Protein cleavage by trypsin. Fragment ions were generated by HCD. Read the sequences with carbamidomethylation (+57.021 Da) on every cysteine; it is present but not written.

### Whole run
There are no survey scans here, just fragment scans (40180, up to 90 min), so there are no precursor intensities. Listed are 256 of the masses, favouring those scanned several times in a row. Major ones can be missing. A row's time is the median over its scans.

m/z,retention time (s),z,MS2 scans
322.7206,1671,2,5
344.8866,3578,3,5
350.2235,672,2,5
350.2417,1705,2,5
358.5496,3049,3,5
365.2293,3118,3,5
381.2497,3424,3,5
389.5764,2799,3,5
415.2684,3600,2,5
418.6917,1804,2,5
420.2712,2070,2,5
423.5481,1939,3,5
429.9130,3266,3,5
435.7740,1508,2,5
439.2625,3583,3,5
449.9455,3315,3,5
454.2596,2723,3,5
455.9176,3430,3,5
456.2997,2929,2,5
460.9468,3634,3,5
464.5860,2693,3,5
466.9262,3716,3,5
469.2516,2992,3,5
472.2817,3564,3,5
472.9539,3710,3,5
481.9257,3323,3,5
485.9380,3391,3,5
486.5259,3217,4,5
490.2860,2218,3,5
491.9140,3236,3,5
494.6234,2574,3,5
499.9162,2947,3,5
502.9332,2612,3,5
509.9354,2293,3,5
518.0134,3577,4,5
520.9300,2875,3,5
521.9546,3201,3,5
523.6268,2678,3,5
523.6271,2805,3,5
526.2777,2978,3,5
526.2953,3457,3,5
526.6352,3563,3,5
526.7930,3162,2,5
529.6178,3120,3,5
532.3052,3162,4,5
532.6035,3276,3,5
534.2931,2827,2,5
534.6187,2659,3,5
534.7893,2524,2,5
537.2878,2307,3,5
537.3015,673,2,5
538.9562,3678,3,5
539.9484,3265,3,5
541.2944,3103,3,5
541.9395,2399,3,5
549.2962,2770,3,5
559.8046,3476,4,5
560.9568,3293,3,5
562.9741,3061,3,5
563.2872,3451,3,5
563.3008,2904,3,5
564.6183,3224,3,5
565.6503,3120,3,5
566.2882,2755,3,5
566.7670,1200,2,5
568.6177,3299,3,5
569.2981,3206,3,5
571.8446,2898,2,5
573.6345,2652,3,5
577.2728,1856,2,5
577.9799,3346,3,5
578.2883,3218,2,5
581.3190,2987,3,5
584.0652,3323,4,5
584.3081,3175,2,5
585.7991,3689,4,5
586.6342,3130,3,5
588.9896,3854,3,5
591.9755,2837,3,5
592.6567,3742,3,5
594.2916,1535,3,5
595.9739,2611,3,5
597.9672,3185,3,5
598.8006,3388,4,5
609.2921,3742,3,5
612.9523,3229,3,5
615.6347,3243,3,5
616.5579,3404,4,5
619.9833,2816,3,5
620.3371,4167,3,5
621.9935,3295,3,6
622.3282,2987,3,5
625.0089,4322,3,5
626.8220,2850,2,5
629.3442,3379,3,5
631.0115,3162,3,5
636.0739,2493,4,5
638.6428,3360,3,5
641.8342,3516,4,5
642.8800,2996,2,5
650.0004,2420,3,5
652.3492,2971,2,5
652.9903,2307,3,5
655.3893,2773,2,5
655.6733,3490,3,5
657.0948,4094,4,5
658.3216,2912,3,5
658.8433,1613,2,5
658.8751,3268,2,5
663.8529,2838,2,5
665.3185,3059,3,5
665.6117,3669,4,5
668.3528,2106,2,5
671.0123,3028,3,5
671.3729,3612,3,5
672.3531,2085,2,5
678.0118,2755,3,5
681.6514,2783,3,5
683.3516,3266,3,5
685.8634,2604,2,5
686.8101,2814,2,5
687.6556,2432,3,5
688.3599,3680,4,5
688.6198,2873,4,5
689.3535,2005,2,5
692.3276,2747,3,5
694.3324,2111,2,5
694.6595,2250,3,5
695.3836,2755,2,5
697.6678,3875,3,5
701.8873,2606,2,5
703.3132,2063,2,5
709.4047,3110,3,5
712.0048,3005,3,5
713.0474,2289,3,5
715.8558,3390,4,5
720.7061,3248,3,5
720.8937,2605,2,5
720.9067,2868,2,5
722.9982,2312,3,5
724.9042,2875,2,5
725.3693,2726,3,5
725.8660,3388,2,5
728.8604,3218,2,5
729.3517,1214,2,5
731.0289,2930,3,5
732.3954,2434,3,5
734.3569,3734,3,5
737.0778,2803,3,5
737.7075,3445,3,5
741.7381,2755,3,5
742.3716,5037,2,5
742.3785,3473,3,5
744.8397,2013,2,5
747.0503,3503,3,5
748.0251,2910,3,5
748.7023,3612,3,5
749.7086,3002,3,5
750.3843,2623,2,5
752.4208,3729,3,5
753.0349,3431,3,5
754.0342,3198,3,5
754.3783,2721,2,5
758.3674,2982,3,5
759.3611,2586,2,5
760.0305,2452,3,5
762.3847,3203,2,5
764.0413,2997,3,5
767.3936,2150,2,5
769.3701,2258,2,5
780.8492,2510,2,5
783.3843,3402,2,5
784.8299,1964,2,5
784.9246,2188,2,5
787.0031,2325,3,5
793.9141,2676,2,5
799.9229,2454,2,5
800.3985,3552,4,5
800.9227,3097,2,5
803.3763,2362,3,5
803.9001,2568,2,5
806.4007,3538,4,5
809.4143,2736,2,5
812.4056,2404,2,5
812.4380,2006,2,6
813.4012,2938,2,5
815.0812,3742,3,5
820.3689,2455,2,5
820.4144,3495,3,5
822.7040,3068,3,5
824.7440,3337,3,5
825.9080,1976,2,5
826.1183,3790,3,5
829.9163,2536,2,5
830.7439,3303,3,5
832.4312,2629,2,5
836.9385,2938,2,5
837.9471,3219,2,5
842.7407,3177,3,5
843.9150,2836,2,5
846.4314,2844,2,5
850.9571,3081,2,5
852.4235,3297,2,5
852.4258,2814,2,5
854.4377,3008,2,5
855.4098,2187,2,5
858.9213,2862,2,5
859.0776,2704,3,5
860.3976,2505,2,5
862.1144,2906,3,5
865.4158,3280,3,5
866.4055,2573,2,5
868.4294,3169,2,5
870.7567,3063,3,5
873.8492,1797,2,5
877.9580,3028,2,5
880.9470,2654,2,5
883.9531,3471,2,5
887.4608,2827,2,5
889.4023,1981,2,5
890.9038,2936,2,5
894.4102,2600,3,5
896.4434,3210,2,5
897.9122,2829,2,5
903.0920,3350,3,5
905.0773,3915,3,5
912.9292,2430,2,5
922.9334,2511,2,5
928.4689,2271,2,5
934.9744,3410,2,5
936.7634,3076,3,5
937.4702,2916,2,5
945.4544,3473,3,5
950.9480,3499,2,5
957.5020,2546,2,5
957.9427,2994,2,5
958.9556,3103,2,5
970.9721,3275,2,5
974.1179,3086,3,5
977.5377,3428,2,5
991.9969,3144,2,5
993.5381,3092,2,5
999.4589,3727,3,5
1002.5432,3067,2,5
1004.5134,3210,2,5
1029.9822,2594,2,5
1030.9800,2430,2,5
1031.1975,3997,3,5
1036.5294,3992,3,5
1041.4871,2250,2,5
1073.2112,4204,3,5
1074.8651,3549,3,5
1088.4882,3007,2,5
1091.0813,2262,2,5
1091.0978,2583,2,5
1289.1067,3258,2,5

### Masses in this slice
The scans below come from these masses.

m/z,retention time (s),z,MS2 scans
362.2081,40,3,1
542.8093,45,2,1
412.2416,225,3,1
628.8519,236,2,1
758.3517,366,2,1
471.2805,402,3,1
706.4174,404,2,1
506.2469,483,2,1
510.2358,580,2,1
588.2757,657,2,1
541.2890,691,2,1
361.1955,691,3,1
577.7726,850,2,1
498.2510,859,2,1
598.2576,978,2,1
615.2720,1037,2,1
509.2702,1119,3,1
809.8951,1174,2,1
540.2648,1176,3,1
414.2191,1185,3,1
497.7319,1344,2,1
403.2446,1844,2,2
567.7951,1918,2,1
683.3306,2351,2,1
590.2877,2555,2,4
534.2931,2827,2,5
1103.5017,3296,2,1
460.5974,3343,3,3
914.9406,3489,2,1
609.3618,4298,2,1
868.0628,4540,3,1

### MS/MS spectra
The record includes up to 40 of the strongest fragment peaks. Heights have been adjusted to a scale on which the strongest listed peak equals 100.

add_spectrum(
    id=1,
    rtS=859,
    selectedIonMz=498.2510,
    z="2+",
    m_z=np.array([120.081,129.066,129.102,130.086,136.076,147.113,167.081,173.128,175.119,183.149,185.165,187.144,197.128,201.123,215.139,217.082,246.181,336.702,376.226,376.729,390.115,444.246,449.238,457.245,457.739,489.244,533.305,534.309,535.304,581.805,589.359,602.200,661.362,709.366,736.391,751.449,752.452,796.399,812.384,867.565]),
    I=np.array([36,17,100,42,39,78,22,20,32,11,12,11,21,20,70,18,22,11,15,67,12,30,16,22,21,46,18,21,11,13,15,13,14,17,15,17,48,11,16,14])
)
Putative peptide: QMM(+15.99)ETIVK
Confidence: 0.98
Peak identities: 129.102 (y1-H2O), 130.086 (y1-NH3), 147.113 (y1), 246.181 (y2), 390.115 (b3-NH3), 489.244 (p-H2O++), 589.359 (y5), 736.391 (y6)

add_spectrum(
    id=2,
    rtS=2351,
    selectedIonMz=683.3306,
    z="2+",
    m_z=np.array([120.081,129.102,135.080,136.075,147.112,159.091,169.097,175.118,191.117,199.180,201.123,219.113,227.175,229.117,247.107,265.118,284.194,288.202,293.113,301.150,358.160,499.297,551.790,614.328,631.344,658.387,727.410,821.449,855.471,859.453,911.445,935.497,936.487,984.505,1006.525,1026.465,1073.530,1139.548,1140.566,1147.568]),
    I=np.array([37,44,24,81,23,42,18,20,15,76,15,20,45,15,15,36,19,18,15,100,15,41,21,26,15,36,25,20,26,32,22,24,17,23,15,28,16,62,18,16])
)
Putative peptide: EYDVDLEANLGK
Confidence: 0.90
Peak identities: 129.102 (y1-H2O), 136.075 (immonium Y), 147.112 (y1), 265.118 (a2), 293.113 (b2), 358.160 (internal-DLE), 631.344 (y6), 859.453 (y8)

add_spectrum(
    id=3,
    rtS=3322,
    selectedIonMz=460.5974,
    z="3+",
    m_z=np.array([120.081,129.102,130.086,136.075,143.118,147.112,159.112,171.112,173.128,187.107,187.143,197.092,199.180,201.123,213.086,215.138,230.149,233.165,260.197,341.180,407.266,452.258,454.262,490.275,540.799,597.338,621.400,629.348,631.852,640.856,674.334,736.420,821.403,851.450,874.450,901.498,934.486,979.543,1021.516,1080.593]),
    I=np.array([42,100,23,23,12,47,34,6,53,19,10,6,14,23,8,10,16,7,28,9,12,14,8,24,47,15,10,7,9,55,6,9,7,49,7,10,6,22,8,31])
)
Putative peptide: VSITKDDTLFLK
Confidence: 0.99
Peak identities: 120.081 (immonium F), 129.102 (y1-H2O), 130.086 (y1-NH3), 147.112 (y1), 159.112 (a2), 173.128 (internal-SI-CO), 187.107 (b2), 187.143 (internal-IT-CO), 201.123 (internal-SI), 215.138 (internal-IT), 230.149 (internal-TK), 260.197 (y2), 407.266 (y3), 490.275 (y8++), 540.799 (y9++), 597.338 (y10++), 621.400 (y5), 631.852 (y11-H2O++), 640.856 (y11++), 736.420 (y6), 851.450 (y7), 979.543 (y8), 1080.593 (y9)

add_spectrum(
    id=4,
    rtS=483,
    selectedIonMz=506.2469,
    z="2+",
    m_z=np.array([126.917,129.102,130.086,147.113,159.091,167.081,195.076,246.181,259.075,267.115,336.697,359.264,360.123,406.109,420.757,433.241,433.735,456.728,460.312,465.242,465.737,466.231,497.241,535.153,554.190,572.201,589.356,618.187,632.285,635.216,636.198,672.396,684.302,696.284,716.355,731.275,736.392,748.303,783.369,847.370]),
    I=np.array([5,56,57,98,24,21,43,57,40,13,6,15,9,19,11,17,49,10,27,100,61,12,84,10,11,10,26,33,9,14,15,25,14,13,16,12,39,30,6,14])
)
Compared with scan 1, this peptide measures about 15.99 Da heavier. Recurring here: that scan's y1, y2, y5 and y6.
Putative peptide: QM(+15.99)M(+15.99)ETIVK
Confidence: 0.99
Peak identities: 129.102 (y1-H2O), 130.086 (y1-NH3), 147.113 (y1), 246.181 (y2), 259.075 (b2-NH3), 359.264 (y3), 406.109 (b3-NH3), 460.312 (y4), 497.241 (p-H2O++), 535.153 (b4-NH3), 589.356 (y5), 635.216 (b5-H2O), 636.198 (b5-NH3), 672.396 (y6-CH4SO), 736.392 (y6), 748.303 (b6-H2O), 847.370 (b7-H2O)

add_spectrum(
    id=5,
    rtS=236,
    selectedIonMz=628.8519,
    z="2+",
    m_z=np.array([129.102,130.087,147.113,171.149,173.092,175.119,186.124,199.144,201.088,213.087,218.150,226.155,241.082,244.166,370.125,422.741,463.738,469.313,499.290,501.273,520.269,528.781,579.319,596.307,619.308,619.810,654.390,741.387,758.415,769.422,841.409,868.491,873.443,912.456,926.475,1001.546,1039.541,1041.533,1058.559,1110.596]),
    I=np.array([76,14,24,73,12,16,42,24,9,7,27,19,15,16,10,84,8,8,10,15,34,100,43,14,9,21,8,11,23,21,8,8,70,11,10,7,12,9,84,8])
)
Putative peptide: VVGKDQGQNLAK
Confidence: 0.99
Peak identities: 129.102 (y1-H2O), 130.087 (y1-NH3), 147.113 (y1), 171.149 (a2), 186.124 (internal-GK), 199.144 (b2), 218.150 (y2), 463.738 (b9++), 499.290 (b5), 501.273 (y9++), 579.319 (y11++), 741.387 (y7-NH3), 758.415 (y7), 873.443 (y8), 926.475 (b9), 1001.546 (y9), 1041.533 (y10-NH3), 1058.559 (y10), 1110.596 (b11)

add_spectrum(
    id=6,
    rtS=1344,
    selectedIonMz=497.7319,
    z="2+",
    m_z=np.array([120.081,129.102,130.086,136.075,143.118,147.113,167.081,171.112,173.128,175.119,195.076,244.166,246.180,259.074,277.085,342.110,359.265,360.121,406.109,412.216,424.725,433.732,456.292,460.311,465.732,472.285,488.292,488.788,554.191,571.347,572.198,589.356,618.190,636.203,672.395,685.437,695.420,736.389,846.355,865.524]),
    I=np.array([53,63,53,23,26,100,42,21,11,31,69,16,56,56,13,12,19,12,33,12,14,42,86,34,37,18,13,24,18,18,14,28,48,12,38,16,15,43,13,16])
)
Against scan 1, this peptide measures about 1.04 Da lighter. Shared peaks include that scan's y1, y2, y5 and y6.
Putative peptide: (-17.03)-QM(+15.99)M(+15.99)ETIVK
Confidence: 0.99
Peak identities: 129.102 (y1-H2O), 130.086 (y1-NH3), 147.113 (y1), 195.076 (b2-CH4SO), 246.180 (y2), 259.074 (b2), 342.110 (b3-CH4SO), 359.265 (y3), 406.109 (b3), 460.311 (y4), 465.732 (p-CH4SO++), 571.347 (y5-H2O), 572.198 (b5-CH4SO), 589.356 (y5), 618.190 (b5-H2O), 636.203 (b5), 672.395 (y6-CH4SO), 736.389 (y6)

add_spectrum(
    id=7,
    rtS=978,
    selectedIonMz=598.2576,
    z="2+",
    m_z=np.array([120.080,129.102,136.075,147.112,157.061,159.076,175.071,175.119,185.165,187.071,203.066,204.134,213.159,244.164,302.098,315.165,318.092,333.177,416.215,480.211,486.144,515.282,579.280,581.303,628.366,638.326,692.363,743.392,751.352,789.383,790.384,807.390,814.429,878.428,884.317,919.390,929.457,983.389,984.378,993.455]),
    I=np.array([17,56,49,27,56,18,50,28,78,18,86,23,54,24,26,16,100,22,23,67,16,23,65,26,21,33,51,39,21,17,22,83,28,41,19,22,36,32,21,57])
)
Putative peptide: SDDADLVM(+15.99)EGK
Confidence: 0.90
Peak identities: 129.102 (y1-H2O), 147.112 (y1), 159.076 (internal-DA-CO), 175.071 (a2), 185.165 (internal-LV-CO), 187.071 (internal-DA), 203.066 (b2), 204.134 (y2), 213.159 (internal-LV), 302.098 (internal-DDA), 315.165 (y3-H2O), 318.092 (b3), 333.177 (y3), 416.215 (y4-CH4SO), 480.211 (y4), 486.144 (b5-H2O), 515.282 (y5-CH4SO), 579.280 (y5), 628.366 (y6-CH4SO), 692.363 (y6), 743.392 (y7-CH4SO), 789.383 (y7-H2O), 807.390 (y7), 814.429 (y8-CH4SO), 878.428 (y8), 929.457 (y9-CH4SO), 993.455 (y9)

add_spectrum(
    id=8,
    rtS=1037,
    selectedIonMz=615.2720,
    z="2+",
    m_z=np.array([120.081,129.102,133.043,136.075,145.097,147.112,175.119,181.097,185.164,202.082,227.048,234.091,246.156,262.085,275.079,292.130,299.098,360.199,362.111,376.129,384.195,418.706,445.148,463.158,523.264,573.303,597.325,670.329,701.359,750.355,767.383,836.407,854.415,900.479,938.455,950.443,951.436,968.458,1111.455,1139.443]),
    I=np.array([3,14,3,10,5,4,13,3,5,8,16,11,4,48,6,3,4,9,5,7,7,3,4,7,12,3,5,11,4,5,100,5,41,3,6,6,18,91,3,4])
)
Putative peptide: TCNSPFYNAR
Confidence: 0.99
Peak identities: 120.081 (immonium F), 133.043 (immonium C(cam)), 136.075 (immonium Y), 175.119 (y1), 202.082 (internal-NS), 234.091 (a2), 246.156 (y2), 262.085 (b2), 275.079 (internal-CN), 360.199 (y3), 362.111 (internal-CNS), 376.129 (b3), 384.195 (y6++), 418.706 (y7-H2O++), 445.148 (b4-H2O), 463.158 (b4), 523.264 (y4), 670.329 (y5), 750.355 (y6-NH3), 767.383 (y6), 836.407 (y7-H2O), 854.415 (y7), 950.443 (y8-H2O), 951.436 (y8-NH3), 968.458 (y8), 1111.455 (y9-NH3)

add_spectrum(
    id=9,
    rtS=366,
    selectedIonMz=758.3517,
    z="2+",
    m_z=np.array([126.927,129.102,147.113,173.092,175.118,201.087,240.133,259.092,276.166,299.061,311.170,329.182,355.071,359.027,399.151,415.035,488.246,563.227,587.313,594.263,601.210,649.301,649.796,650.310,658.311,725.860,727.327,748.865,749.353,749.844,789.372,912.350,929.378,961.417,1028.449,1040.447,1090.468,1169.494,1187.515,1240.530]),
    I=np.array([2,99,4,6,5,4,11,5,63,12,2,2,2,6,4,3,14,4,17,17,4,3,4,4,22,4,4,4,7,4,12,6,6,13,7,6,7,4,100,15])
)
Putative peptide: AEKPEGDSDVPDTR
Confidence: 0.99
Peak identities: 173.092 (a2), 175.118 (y1), 201.087 (b2), 276.166 (y2), 311.170 (b3-H2O), 329.182 (b3), 399.151 (internal-PEGD), 488.246 (y4), 587.313 (y5), 594.263 (y11++), 601.210 (internal-PEGDSD), 649.301 (y12-H2O++), 649.796 (y12-NH3++), 658.311 (y12++), 727.327 (b7), 749.353 (p-H2O++), 749.844 (p-NH3++), 789.372 (y7), 912.350 (b9-NH3), 929.378 (b9), 961.417 (y9), 1028.449 (b10), 1090.468 (y10), 1169.494 (y11-H2O), 1187.515 (y11), 1240.530 (b12)

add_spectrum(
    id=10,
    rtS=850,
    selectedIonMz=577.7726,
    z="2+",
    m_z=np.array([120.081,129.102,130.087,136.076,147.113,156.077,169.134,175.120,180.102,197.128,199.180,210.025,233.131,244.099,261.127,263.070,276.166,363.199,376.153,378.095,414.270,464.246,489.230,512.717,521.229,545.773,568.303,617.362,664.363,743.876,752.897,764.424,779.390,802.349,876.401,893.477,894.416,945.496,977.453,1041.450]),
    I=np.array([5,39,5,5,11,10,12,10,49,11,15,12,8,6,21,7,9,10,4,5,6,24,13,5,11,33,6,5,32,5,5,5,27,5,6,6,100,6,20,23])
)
Putative peptide: IM(+15.99)DDSLTSTR
Confidence: 0.99
Peak identities: 175.120 (y1), 197.128 (b2-CH4SO), 233.131 (a2), 261.127 (b2), 263.070 (internal-M(+15.99)D), 276.166 (y2), 363.199 (y3), 376.153 (b3), 378.095 (internal-M(+15.99)DD), 464.246 (y4), 489.230 (y9-CH4SO++), 512.717 (y9-NH3++), 521.229 (y9++), 545.773 (p-CH4SO++), 664.363 (y6), 779.390 (y7), 876.401 (y8-H2O), 894.416 (y8), 977.453 (y9-CH4SO), 1041.450 (y9)

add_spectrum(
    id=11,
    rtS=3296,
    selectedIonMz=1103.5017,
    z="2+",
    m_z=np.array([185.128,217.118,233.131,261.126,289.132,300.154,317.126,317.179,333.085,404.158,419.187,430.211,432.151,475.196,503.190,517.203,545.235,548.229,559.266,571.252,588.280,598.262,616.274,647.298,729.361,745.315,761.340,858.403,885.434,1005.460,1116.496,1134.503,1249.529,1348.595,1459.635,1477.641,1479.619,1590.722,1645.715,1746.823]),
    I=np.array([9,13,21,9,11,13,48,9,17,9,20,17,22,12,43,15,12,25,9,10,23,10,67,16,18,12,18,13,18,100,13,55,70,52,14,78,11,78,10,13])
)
Putative peptide: IADCGVIEVDEPFNVERED
Confidence: 0.99
Peak identities: 185.128 (b2), 300.154 (b3), 317.126 (internal-CGV), 333.085 (internal-DCG), 419.187 (y3), 430.211 (internal-CGVI), 432.151 (internal-DCGV), 517.203 (b5), 548.229 (y4), 588.280 (a6), 598.262 (b6-H2O), 616.274 (b6), 647.298 (y5), 729.361 (b7), 761.340 (y6), 858.403 (b8), 1005.460 (y8), 1116.496 (y9-H2O), 1134.503 (y9), 1249.529 (y10), 1348.595 (y11), 1459.635 (y12-H2O), 1477.641 (y12), 1590.722 (y13), 1746.823 (y15)

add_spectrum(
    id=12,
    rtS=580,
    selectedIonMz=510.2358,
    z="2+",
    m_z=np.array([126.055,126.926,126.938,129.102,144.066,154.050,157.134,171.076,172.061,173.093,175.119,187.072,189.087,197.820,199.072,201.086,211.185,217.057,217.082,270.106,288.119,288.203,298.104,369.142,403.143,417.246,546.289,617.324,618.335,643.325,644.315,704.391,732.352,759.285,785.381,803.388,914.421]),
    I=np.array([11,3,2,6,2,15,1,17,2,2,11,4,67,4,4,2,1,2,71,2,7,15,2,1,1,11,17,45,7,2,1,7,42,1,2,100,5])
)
Putative peptide: SEADAEELR
Confidence: 0.99
Peak identities: 173.093 (internal-EA-CO), 175.119 (y1), 187.072 (internal-AD), 189.087 (a2), 199.072 (b2-H2O), 201.086 (internal-EA), 217.082 (b2), 270.106 (b3-H2O), 288.119 (b3), 288.203 (y2), 403.143 (b4), 417.246 (y3), 546.289 (y4), 617.324 (y5), 732.352 (y6), 785.381 (y7-H2O), 803.388 (y7), 914.421 (y8-H2O)

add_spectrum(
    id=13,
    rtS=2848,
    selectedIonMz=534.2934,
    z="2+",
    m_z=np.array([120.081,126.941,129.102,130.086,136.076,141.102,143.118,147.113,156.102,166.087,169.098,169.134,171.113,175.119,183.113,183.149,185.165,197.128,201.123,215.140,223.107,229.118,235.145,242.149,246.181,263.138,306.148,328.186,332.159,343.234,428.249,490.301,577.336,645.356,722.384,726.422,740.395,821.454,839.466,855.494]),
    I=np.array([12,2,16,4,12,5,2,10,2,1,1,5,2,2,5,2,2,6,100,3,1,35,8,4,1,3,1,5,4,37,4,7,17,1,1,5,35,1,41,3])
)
Putative peptide: DIVYSFPVK
Confidence: 0.99
Peak identities: 120.081 (immonium F), 129.102 (y1-H2O), 130.086 (y1-NH3), 136.076 (immonium Y), 147.113 (y1), 169.134 (internal-PV-CO), 197.128 (internal-PV), 201.123 (a2), 229.118 (b2), 235.145 (internal-VY-CO), 246.181 (y2), 263.138 (internal-VY), 328.186 (b3), 332.159 (internal-SFP), 343.234 (y3), 490.301 (y4), 577.336 (y5), 722.384 (y6-H2O), 740.395 (y6), 821.454 (y7-H2O), 839.466 (y7)

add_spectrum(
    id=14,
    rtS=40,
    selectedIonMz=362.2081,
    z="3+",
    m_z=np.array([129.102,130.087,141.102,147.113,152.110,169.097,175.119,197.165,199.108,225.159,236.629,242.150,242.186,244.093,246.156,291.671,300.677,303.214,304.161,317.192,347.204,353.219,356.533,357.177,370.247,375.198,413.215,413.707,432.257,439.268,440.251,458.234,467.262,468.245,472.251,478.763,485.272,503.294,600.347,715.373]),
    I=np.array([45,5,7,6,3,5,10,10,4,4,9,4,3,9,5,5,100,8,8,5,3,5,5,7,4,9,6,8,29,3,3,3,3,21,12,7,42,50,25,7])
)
Putative peptide: KIQDPAERK
Confidence: 0.99
Peak identities: 129.102 (y1-H2O), 130.087 (y1-NH3), 141.102 (internal-PA-CO), 147.113 (y1), 152.110 (y2++), 169.097 (internal-PA), 225.159 (b2-NH3), 242.150 (internal-IQ), 242.186 (b2), 244.093 (internal-QD), 300.677 (y5++), 303.214 (y2), 353.219 (b3-NH3), 356.533 (p-NH3+++), 357.177 (internal-IQD), 370.247 (b3), 413.215 (y7-H2O++), 413.707 (y7-NH3++), 432.257 (y3), 467.262 (b4-H2O), 468.245 (b4-NH3), 478.763 (y8++), 485.272 (b4), 503.294 (y4), 600.347 (y5), 715.373 (y6)

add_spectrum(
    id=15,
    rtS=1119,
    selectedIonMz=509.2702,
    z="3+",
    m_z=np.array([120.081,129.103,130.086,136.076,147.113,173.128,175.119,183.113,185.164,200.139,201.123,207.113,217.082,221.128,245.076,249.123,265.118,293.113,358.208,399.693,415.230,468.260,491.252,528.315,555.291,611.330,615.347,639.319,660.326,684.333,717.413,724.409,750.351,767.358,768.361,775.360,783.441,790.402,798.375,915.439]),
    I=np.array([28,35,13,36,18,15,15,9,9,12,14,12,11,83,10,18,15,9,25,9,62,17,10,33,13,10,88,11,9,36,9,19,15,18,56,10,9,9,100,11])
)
Putative peptide: RPVDSENISLGPGGK
Confidence: 0.99
Peak identities: 129.103 (y1-H2O), 130.086 (y1-NH3), 147.113 (y1), 173.128 (internal-IS-CO), 183.113 (internal-IS-H2O), 201.123 (internal-IS), 217.082 (internal-SE), 358.208 (y4), 399.693 (b7++), 415.230 (y5), 468.260 (b4), 528.315 (y6), 555.291 (b5), 615.347 (y7), 684.333 (b6), 798.375 (b7)

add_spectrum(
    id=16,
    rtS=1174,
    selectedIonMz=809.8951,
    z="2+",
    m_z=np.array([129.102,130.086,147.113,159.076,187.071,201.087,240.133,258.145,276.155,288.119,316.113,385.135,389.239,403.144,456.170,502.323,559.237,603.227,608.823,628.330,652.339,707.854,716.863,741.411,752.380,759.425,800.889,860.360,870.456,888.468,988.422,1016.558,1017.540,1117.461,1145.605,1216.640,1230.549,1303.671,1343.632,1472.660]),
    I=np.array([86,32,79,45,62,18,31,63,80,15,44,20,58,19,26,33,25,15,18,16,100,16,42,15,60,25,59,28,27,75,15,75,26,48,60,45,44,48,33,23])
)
Putative peptide: DAESAEKEQELLEK
Confidence: 0.99
Peak identities: 129.102 (y1-H2O), 130.086 (y1-NH3), 147.113 (y1), 159.076 (a2), 187.071 (b2), 201.087 (internal-AE), 258.145 (y2-H2O), 276.155 (y2), 288.119 (a3), 316.113 (b3), 385.135 (b4-H2O), 389.239 (y3), 403.144 (b4), 456.170 (b5-H2O), 502.323 (y4), 559.237 (b10++), 603.227 (b6), 608.823 (y10++), 652.339 (y11++), 707.854 (y12-H2O++), 716.863 (y12++), 741.411 (y6-H2O), 752.380 (y13++), 759.425 (y6), 800.889 (p-H2O++), 860.360 (b8), 870.456 (y7-H2O), 888.468 (y7), 988.422 (b9), 1016.558 (y8), 1117.461 (b10), 1145.605 (y9), 1216.640 (y10), 1230.549 (b11), 1303.671 (y11), 1343.632 (b12), 1472.660 (b13)

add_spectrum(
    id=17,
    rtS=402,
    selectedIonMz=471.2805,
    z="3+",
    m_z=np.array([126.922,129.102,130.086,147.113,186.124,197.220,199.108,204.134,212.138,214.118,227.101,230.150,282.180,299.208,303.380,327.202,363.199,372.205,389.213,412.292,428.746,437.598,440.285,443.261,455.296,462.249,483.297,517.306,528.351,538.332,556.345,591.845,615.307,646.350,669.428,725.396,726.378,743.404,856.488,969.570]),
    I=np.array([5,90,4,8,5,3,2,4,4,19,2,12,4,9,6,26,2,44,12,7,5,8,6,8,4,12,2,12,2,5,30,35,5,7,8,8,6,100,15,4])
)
Putative peptide: TKGGVLLPEKGQGK
Confidence: 0.99
Peak identities: 129.102 (y1-H2O), 130.086 (y1-NH3), 147.113 (y1), 186.124 (y2-H2O), 199.108 (internal-PE-CO), 204.134 (y2), 212.138 (b2-H2O), 214.118 (internal-GGV), 227.101 (internal-PE), 230.150 (b2), 327.202 (internal-GGVL), 363.199 (y7-H2O++), 372.205 (y7++), 389.213 (y4), 428.746 (y8++), 437.598 (y13+++), 443.261 (b5), 517.306 (y5), 528.351 (a6), 538.332 (b6-H2O), 556.345 (b6), 591.845 (y12++), 646.350 (y6), 669.428 (b7), 725.396 (y7-H2O), 726.378 (y7-NH3), 743.404 (y7), 856.488 (y8), 969.570 (y9)

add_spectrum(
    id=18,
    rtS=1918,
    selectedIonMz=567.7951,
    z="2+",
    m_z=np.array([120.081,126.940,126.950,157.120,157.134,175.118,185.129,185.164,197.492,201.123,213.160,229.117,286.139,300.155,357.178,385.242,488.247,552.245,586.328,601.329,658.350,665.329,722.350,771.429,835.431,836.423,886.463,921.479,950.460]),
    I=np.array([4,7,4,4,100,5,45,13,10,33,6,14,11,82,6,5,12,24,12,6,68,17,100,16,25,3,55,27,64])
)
Putative peptide: AIDIGITM(+15.99)ER
Confidence: 0.99
Peak identities: 157.134 (a2), 175.118 (y1), 185.129 (b2), 201.123 (internal-ID-CO), 229.117 (internal-ID), 286.139 (internal-DIG), 300.155 (b3), 385.242 (internal-IGIT), 488.247 (y4-CH4SO), 552.245 (y4), 601.329 (y5-CH4SO), 658.350 (y6-CH4SO), 665.329 (y5), 722.350 (y6), 835.431 (y7), 886.463 (y8-CH4SO), 950.460 (y8)

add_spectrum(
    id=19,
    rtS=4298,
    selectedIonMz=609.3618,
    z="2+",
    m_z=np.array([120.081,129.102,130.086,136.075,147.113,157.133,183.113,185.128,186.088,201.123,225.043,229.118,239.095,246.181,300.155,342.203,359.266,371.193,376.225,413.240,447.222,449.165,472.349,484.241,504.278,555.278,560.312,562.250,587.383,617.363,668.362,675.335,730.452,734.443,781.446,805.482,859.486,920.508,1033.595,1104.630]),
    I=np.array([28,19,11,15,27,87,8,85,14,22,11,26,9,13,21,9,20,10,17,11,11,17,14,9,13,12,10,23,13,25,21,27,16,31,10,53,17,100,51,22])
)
Putative peptide: LAIDAFDILVK
Confidence: 0.99
Peak identities: 120.081 (immonium F), 129.102 (y1-H2O), 130.086 (y1-NH3), 147.113 (y1), 157.133 (a2), 185.128 (b2), 201.123 (internal-ID-CO), 229.118 (internal-ID), 246.181 (y2), 300.155 (internal-AID), 342.203 (internal-DIL), 359.266 (y3), 371.193 (internal-AIDA), 413.240 (b4), 447.222 (internal-IDAF), 449.165 (internal-DAFD), 472.349 (y4), 734.443 (y6), 805.482 (y7), 920.508 (y8), 1033.595 (y9), 1104.630 (y10)
Likely interfering peptide: APSALDLLGQELLQTQK, 3+, precursor 609.01. Ions: 504.278 (y4), 555.278 (b6), 617.363 (y5), 668.362 (b7), 781.446 (b8), 859.486 (y7)

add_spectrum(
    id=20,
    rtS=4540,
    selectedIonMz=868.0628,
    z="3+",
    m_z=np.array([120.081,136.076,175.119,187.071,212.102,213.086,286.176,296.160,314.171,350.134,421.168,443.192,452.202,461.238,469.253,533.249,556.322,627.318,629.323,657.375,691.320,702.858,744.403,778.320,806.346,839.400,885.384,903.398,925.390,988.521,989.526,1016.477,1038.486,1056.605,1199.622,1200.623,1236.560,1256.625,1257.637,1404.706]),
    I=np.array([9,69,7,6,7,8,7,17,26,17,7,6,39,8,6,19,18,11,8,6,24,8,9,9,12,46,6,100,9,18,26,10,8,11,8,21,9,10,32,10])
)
Putative peptide: DAYADLEFLNDVGYLPDGTPM(+15.99)NR
Confidence: 0.99
Peak identities: 120.081 (immonium F), 136.076 (immonium Y), 175.119 (y1), 187.071 (b2), 213.086 (internal-PD), 350.134 (b3), 421.168 (b4), 443.192 (y8-H2O++), 452.202 (y8++), 469.253 (y4-CH4SO), 533.249 (y4), 627.318 (y6-CH4SO), 691.320 (y6), 778.320 (b7), 806.346 (y7), 839.400 (y15++), 885.384 (y8-H2O), 903.398 (y8), 925.390 (b8), 1016.477 (y9), 1038.486 (b9), 1236.560 (y11)

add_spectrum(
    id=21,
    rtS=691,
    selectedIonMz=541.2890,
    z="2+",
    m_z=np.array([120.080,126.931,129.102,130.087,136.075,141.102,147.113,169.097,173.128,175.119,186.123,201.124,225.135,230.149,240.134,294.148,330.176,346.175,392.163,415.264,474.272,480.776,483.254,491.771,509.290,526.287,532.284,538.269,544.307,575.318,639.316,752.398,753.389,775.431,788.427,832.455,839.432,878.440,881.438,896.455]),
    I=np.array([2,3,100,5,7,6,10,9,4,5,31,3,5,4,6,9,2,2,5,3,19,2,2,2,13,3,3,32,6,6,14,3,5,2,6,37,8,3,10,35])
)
Putative peptide: GKGSITPFM(+15.99)K
Confidence: 0.99
Peak identities: 120.080 (immonium F), 129.102 (y1-H2O), 130.087 (y1-NH3), 147.113 (y1), 169.097 (b2-NH3), 173.128 (internal-SI-CO), 186.123 (b2), 201.124 (internal-SI), 225.135 (b3-H2O), 230.149 (y2-CH4SO), 294.148 (y2), 330.176 (b4), 346.175 (internal-TPF), 392.163 (internal-PFM(+15.99)), 474.272 (y4-CH4SO), 509.290 (p-CH4SO++), 532.284 (p-H2O++), 538.269 (y4), 544.307 (b6), 575.318 (y5-CH4SO), 639.316 (y5), 752.398 (y6), 775.431 (y7-CH4SO), 788.427 (b8), 832.455 (y8-CH4SO), 839.432 (y7), 878.440 (y8-H2O), 896.455 (y8)

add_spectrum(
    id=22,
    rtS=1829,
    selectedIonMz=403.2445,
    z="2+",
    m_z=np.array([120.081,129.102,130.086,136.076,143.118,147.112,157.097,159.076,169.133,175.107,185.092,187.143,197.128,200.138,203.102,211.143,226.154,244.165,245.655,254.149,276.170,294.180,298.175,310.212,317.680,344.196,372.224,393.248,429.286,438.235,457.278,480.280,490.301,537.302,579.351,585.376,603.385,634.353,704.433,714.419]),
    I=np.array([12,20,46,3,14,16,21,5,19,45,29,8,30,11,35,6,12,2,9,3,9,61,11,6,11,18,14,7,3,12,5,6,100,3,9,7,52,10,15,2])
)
Putative peptide: TTLPVFK
Confidence: 0.98
Peak identities: 120.081 (immonium F), 129.102 (y1-H2O), 130.086 (y1-NH3), 147.112 (y1), 169.133 (internal-PV-CO), 175.107 (a2), 185.092 (b2-H2O), 197.128 (internal-PV), 203.102 (b2), 211.143 (internal-LP), 245.655 (y4++), 276.170 (y2-H2O), 294.180 (y2), 298.175 (b3-H2O), 310.212 (internal-LPV), 344.196 (internal-PVF), 393.248 (y3), 457.278 (internal-LPVF), 490.301 (y4), 603.385 (y5), 704.433 (y6)

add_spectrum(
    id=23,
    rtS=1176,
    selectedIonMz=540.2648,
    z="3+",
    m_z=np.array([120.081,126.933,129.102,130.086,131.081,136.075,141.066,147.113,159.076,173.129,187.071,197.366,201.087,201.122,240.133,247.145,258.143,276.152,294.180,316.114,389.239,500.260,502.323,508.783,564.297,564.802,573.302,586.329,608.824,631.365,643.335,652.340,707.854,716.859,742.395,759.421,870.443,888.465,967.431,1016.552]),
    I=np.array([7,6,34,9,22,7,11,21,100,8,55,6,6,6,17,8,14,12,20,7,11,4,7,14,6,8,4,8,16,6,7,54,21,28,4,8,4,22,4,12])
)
The same neutral mass as scan 16, in a different charge state and at about the same time. The peaks in common include that scan's y3, y4, y6, y7, y8, y10++, y11++ and y12++.
Putative peptide: DAESAEKEQELLEK
Confidence: 0.99
Peak identities: 129.102 (y1-H2O), 130.086 (y1-NH3), 147.113 (y1), 159.076 (a2), 187.071 (b2), 201.087 (internal-AE), 258.143 (y2-H2O), 276.152 (y2), 316.114 (b3), 389.239 (y3), 502.323 (y4), 508.783 (y8++), 564.297 (y9-H2O++), 564.802 (y9-H2O++ iso1), 573.302 (y9++), 608.824 (y10++), 631.365 (y5), 643.335 (y11-H2O++), 652.340 (y11++), 707.854 (y12-H2O++), 716.859 (y12++), 742.395 (y6-NH3), 759.421 (y6), 888.465 (y7), 1016.552 (y8)

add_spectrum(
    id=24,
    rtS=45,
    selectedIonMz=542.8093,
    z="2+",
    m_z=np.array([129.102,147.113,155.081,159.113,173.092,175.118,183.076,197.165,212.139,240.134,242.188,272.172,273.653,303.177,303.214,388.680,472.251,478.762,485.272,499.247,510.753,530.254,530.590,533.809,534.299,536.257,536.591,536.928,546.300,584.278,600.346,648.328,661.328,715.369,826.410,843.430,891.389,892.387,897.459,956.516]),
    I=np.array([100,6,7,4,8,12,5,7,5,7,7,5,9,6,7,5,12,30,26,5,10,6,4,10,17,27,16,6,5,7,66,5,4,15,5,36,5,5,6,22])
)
The same neutral mass as scan 14, at another charge and at about the same time. Shared peaks include scan 14's b2, b4, y1, y2, y5, y6 and y8++.
Putative peptide: KIQDPAERK
Confidence: 0.99
Peak identities: 129.102 (y1-H2O), 147.113 (y1), 242.188 (b2), 303.214 (y2), 478.762 (y8++), 485.272 (b4), 533.809 (p-H2O++), 534.299 (p-NH3++), 600.346 (y5), 715.369 (y6), 826.410 (y7-NH3), 843.430 (y7), 956.516 (y8)

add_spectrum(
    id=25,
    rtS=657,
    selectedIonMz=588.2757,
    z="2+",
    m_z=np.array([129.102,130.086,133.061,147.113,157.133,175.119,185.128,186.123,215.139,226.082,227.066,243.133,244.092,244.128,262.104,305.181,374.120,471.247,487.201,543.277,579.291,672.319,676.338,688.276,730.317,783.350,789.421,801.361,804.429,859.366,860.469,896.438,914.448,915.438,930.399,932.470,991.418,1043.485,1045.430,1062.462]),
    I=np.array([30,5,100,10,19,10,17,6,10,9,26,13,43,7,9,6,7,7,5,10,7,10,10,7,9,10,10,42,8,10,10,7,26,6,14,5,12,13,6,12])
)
Putative peptide: IADKDEELEN
Confidence: 0.99
Peak identities: 133.061 (y1), 157.133 (a2), 185.128 (b2), 215.139 (internal-EL-CO), 243.133 (internal-EL), 244.092 (y2-H2O), 244.128 (internal-DK), 262.104 (y2), 374.120 (internal-DEE), 487.201 (y4-NH3), 543.277 (b5), 672.319 (b6), 783.350 (b7-H2O), 801.361 (b7), 859.366 (y7-NH3), 896.438 (b8-H2O), 914.448 (b8), 991.418 (y8), 1043.485 (b9), 1045.430 (y9-NH3), 1062.462 (y9)

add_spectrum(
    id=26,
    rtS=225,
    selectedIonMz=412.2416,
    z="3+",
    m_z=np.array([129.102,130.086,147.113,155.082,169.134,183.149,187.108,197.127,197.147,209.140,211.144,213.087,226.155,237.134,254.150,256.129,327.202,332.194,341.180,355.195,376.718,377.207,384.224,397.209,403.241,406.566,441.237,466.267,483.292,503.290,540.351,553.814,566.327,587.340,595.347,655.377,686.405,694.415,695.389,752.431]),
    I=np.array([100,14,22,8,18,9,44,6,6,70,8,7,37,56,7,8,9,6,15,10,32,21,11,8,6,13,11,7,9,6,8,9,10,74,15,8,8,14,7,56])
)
Putative peptide: KTGPVPDKPKPA
Confidence: 0.99
Peak identities: 187.108 (y2), 254.150 (internal-GPV), 256.129 (internal-TGP), 341.180 (internal-PDK), 355.195 (internal-TGPV), 376.718 (y7++), 384.224 (b4), 406.566 (p-NH3+++), 466.267 (b5-NH3), 483.292 (b5), 503.290 (y10++), 540.351 (y5), 553.814 (y11++), 566.327 (internal-PDKPK), 655.377 (y6), 752.431 (y7)

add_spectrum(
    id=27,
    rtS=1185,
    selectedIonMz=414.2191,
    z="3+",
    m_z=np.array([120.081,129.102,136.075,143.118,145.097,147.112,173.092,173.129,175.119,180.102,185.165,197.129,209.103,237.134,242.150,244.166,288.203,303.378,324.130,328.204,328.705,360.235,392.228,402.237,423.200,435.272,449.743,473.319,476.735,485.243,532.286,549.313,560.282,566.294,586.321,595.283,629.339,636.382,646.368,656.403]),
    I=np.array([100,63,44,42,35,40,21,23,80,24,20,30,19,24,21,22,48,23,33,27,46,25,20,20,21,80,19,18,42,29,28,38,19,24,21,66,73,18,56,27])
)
Putative peptide: ATVHADPNFIR
Confidence: 0.99
Peak identities: 120.081 (immonium F), 145.097 (a2), 173.092 (b2), 175.119 (y1), 209.103 (internal-HA), 237.134 (internal-VH), 244.166 (a3), 288.203 (y2), 324.130 (internal-HAD), 423.200 (internal-VHAD), 435.272 (y3), 476.735 (y8-NH3++), 485.243 (y8++), 532.286 (y4-NH3), 549.313 (y4), 595.283 (b6), 629.339 (y5-NH3), 646.368 (y5)

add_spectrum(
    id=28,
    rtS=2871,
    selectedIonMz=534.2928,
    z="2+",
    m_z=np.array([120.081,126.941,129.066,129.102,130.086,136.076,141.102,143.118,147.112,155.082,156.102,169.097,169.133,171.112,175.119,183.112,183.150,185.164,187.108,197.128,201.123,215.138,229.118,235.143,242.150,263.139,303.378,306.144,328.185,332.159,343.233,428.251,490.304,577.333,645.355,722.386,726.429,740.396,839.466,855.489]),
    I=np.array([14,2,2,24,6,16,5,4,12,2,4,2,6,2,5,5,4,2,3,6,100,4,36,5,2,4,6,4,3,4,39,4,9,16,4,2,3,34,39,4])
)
Same precursor as scan 13 and at about the same time. Shared peaks include that scan's b2, b3, y1, y3, y4, y5, y6 and y7.
Putative peptide: DIVYSFPVK
Confidence: 0.99
Peak identities: 120.081 (immonium F), 129.102 (y1-H2O), 130.086 (y1-NH3), 136.076 (immonium Y), 147.112 (y1), 169.133 (internal-PV-CO), 197.128 (internal-PV), 201.123 (a2), 229.118 (b2), 235.143 (internal-VY-CO), 263.139 (internal-VY), 328.185 (b3), 332.159 (internal-SFP), 343.233 (y3), 490.304 (y4), 577.333 (y5), 722.386 (y6-H2O), 740.396 (y6), 839.466 (y7)

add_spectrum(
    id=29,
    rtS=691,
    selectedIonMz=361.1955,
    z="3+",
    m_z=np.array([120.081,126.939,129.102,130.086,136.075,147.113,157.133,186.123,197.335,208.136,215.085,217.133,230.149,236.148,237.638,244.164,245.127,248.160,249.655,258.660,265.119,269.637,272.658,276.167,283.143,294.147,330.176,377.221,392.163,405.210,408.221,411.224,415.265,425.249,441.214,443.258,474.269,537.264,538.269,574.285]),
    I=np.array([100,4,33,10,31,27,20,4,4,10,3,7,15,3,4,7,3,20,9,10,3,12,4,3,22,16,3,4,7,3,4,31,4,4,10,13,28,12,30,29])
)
The same neutral mass as scan 21, in a different charge state and at about the same time. Shared peaks include that scan's b2, b4, y1, y2 and y4.
Putative peptide: GKGSITPFM(+15.99)K
Confidence: 0.99
Peak identities: 120.081 (immonium F), 129.102 (y1-H2O), 130.086 (y1-NH3), 147.113 (y1), 186.123 (b2), 217.133 (internal-PF-CO), 230.149 (y2-CH4SO), 237.638 (y4-CH4SO++), 245.127 (internal-PF), 269.637 (y4++), 272.658 (b6++), 294.147 (y2), 330.176 (b4), 392.163 (internal-PFM(+15.99)), 415.265 (a5), 425.249 (b5-H2O), 441.214 (y3), 443.258 (b5), 474.269 (y4-CH4SO), 538.269 (y4)

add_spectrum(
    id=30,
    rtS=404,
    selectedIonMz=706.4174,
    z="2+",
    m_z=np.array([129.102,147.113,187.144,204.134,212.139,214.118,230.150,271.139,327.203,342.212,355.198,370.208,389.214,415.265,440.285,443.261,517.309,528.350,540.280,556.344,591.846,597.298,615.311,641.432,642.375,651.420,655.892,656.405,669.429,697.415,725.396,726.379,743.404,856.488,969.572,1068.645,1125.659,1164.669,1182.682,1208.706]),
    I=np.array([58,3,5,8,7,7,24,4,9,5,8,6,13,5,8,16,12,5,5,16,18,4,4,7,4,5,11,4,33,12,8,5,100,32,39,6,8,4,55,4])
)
The same neutral mass as scan 17, at another charge and at about the same time. The peaks in common include that scan's y1, y2, y4, y5, y7, y8, y9 and y12++.
Putative peptide: TKGGVLLPEKGQGK
Confidence: 0.99
Peak identities: 129.102 (y1-H2O), 147.113 (y1), 204.134 (y2), 212.139 (b2-H2O), 214.118 (internal-GGV), 230.150 (b2), 327.203 (internal-GGVL), 342.212 (internal-KGGV), 355.198 (internal-PEK), 389.214 (y4), 415.265 (a5), 443.261 (b5), 517.309 (y5), 528.350 (a6), 540.280 (internal-PEKGQ), 556.344 (b6), 591.846 (y12++), 597.298 (internal-PEKGQG), 641.432 (a7), 651.420 (b7-H2O), 655.892 (y13++), 669.429 (b7), 697.415 (p-H2O++), 725.396 (y7-H2O), 726.379 (y7-NH3), 743.404 (y7), 856.488 (y8), 969.572 (y9), 1068.645 (y10), 1125.659 (y11), 1164.669 (y12-H2O), 1182.682 (y12), 1208.706 (b12)

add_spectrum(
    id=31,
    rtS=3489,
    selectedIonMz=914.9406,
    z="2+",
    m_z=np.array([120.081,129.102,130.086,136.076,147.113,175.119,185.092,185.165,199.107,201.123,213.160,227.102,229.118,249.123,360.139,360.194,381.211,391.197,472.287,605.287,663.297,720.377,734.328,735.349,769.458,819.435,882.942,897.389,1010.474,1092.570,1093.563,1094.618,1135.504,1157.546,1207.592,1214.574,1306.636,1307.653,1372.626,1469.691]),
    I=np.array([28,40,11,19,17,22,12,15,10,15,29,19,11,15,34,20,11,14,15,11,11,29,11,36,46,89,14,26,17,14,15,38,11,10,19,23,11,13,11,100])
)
Putative peptide: VLM(+15.99)PGTGFLYEVDTDR
Confidence: 0.99
Peak identities: 120.081 (immonium F), 136.076 (immonium Y), 175.119 (y1), 185.165 (a2), 201.123 (internal-EV-CO), 213.160 (b2), 229.118 (internal-EV), 360.194 (b3), 391.197 (y3), 605.287 (y5), 734.328 (y6), 735.349 (y13++), 882.942 (p-CH4SO++), 897.389 (y7), 1010.474 (y8), 1157.546 (y9), 1214.574 (y10), 1372.626 (y12), 1469.691 (y13)

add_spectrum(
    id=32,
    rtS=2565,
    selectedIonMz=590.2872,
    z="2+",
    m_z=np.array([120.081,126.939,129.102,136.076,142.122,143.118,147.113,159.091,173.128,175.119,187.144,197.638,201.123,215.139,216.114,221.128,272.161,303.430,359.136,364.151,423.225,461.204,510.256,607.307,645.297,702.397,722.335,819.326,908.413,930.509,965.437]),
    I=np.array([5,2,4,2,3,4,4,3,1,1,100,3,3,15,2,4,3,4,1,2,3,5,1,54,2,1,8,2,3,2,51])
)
Putative peptide: TIGWDPSFEK
Confidence: 0.99
Peak identities: 120.081 (immonium F), 129.102 (y1-H2O), 147.113 (y1), 159.091 (immonium W), 187.144 (a2), 215.139 (b2), 272.161 (b3), 359.136 (internal-GWD), 364.151 (internal-SFE), 423.225 (y3), 461.204 (internal-PSFE), 510.256 (y4), 607.307 (y5), 722.335 (y6), 908.413 (y7), 965.437 (y8)

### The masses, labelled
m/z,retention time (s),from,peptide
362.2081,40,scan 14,KIQDPAERK
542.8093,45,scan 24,KIQDPAERK
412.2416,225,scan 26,KTGPVPDKPKPA
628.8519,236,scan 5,VVGKDQGQNLAK
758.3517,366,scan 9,AEKPEGDSDVPDTR
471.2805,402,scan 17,TKGGVLLPEKGQGK
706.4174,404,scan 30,TKGGVLLPEKGQGK
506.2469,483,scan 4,QM(+15.99)M(+15.99)ETIVK
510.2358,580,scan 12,SEADAEELR
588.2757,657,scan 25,IADKDEELEN
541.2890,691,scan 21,GKGSITPFM(+15.99)K
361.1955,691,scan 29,GKGSITPFM(+15.99)K
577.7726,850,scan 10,IM(+15.99)DDSLTSTR
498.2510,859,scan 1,QMM(+15.99)ETIVK
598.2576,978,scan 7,SDDADLVM(+15.99)EGK
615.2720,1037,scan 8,TCNSPFYNAR
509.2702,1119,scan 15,RPVDSENISLGPGGK
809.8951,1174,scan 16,DAESAEKEQELLEK
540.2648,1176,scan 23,DAESAEKEQELLEK
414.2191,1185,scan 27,ATVHADPNFIR
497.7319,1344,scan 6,(-17.03)-QM(+15.99)M(+15.99)ETIVK
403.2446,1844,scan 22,TTLPVFK
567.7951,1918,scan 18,AIDIGITM(+15.99)ER
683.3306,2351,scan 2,EYDVDLEANLGK
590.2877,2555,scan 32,TIGWDPSFEK
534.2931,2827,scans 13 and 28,DIVYSFPVK
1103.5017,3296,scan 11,IADCGVIEVDEPFNVERED
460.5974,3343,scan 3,VSITKDDTLFLK
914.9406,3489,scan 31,VLM(+15.99)PGTGFLYEVDTDR
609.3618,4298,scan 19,LAIDAFDILVK
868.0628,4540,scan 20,DAYADLEFLNDVGYLPDGTPM(+15.99)NR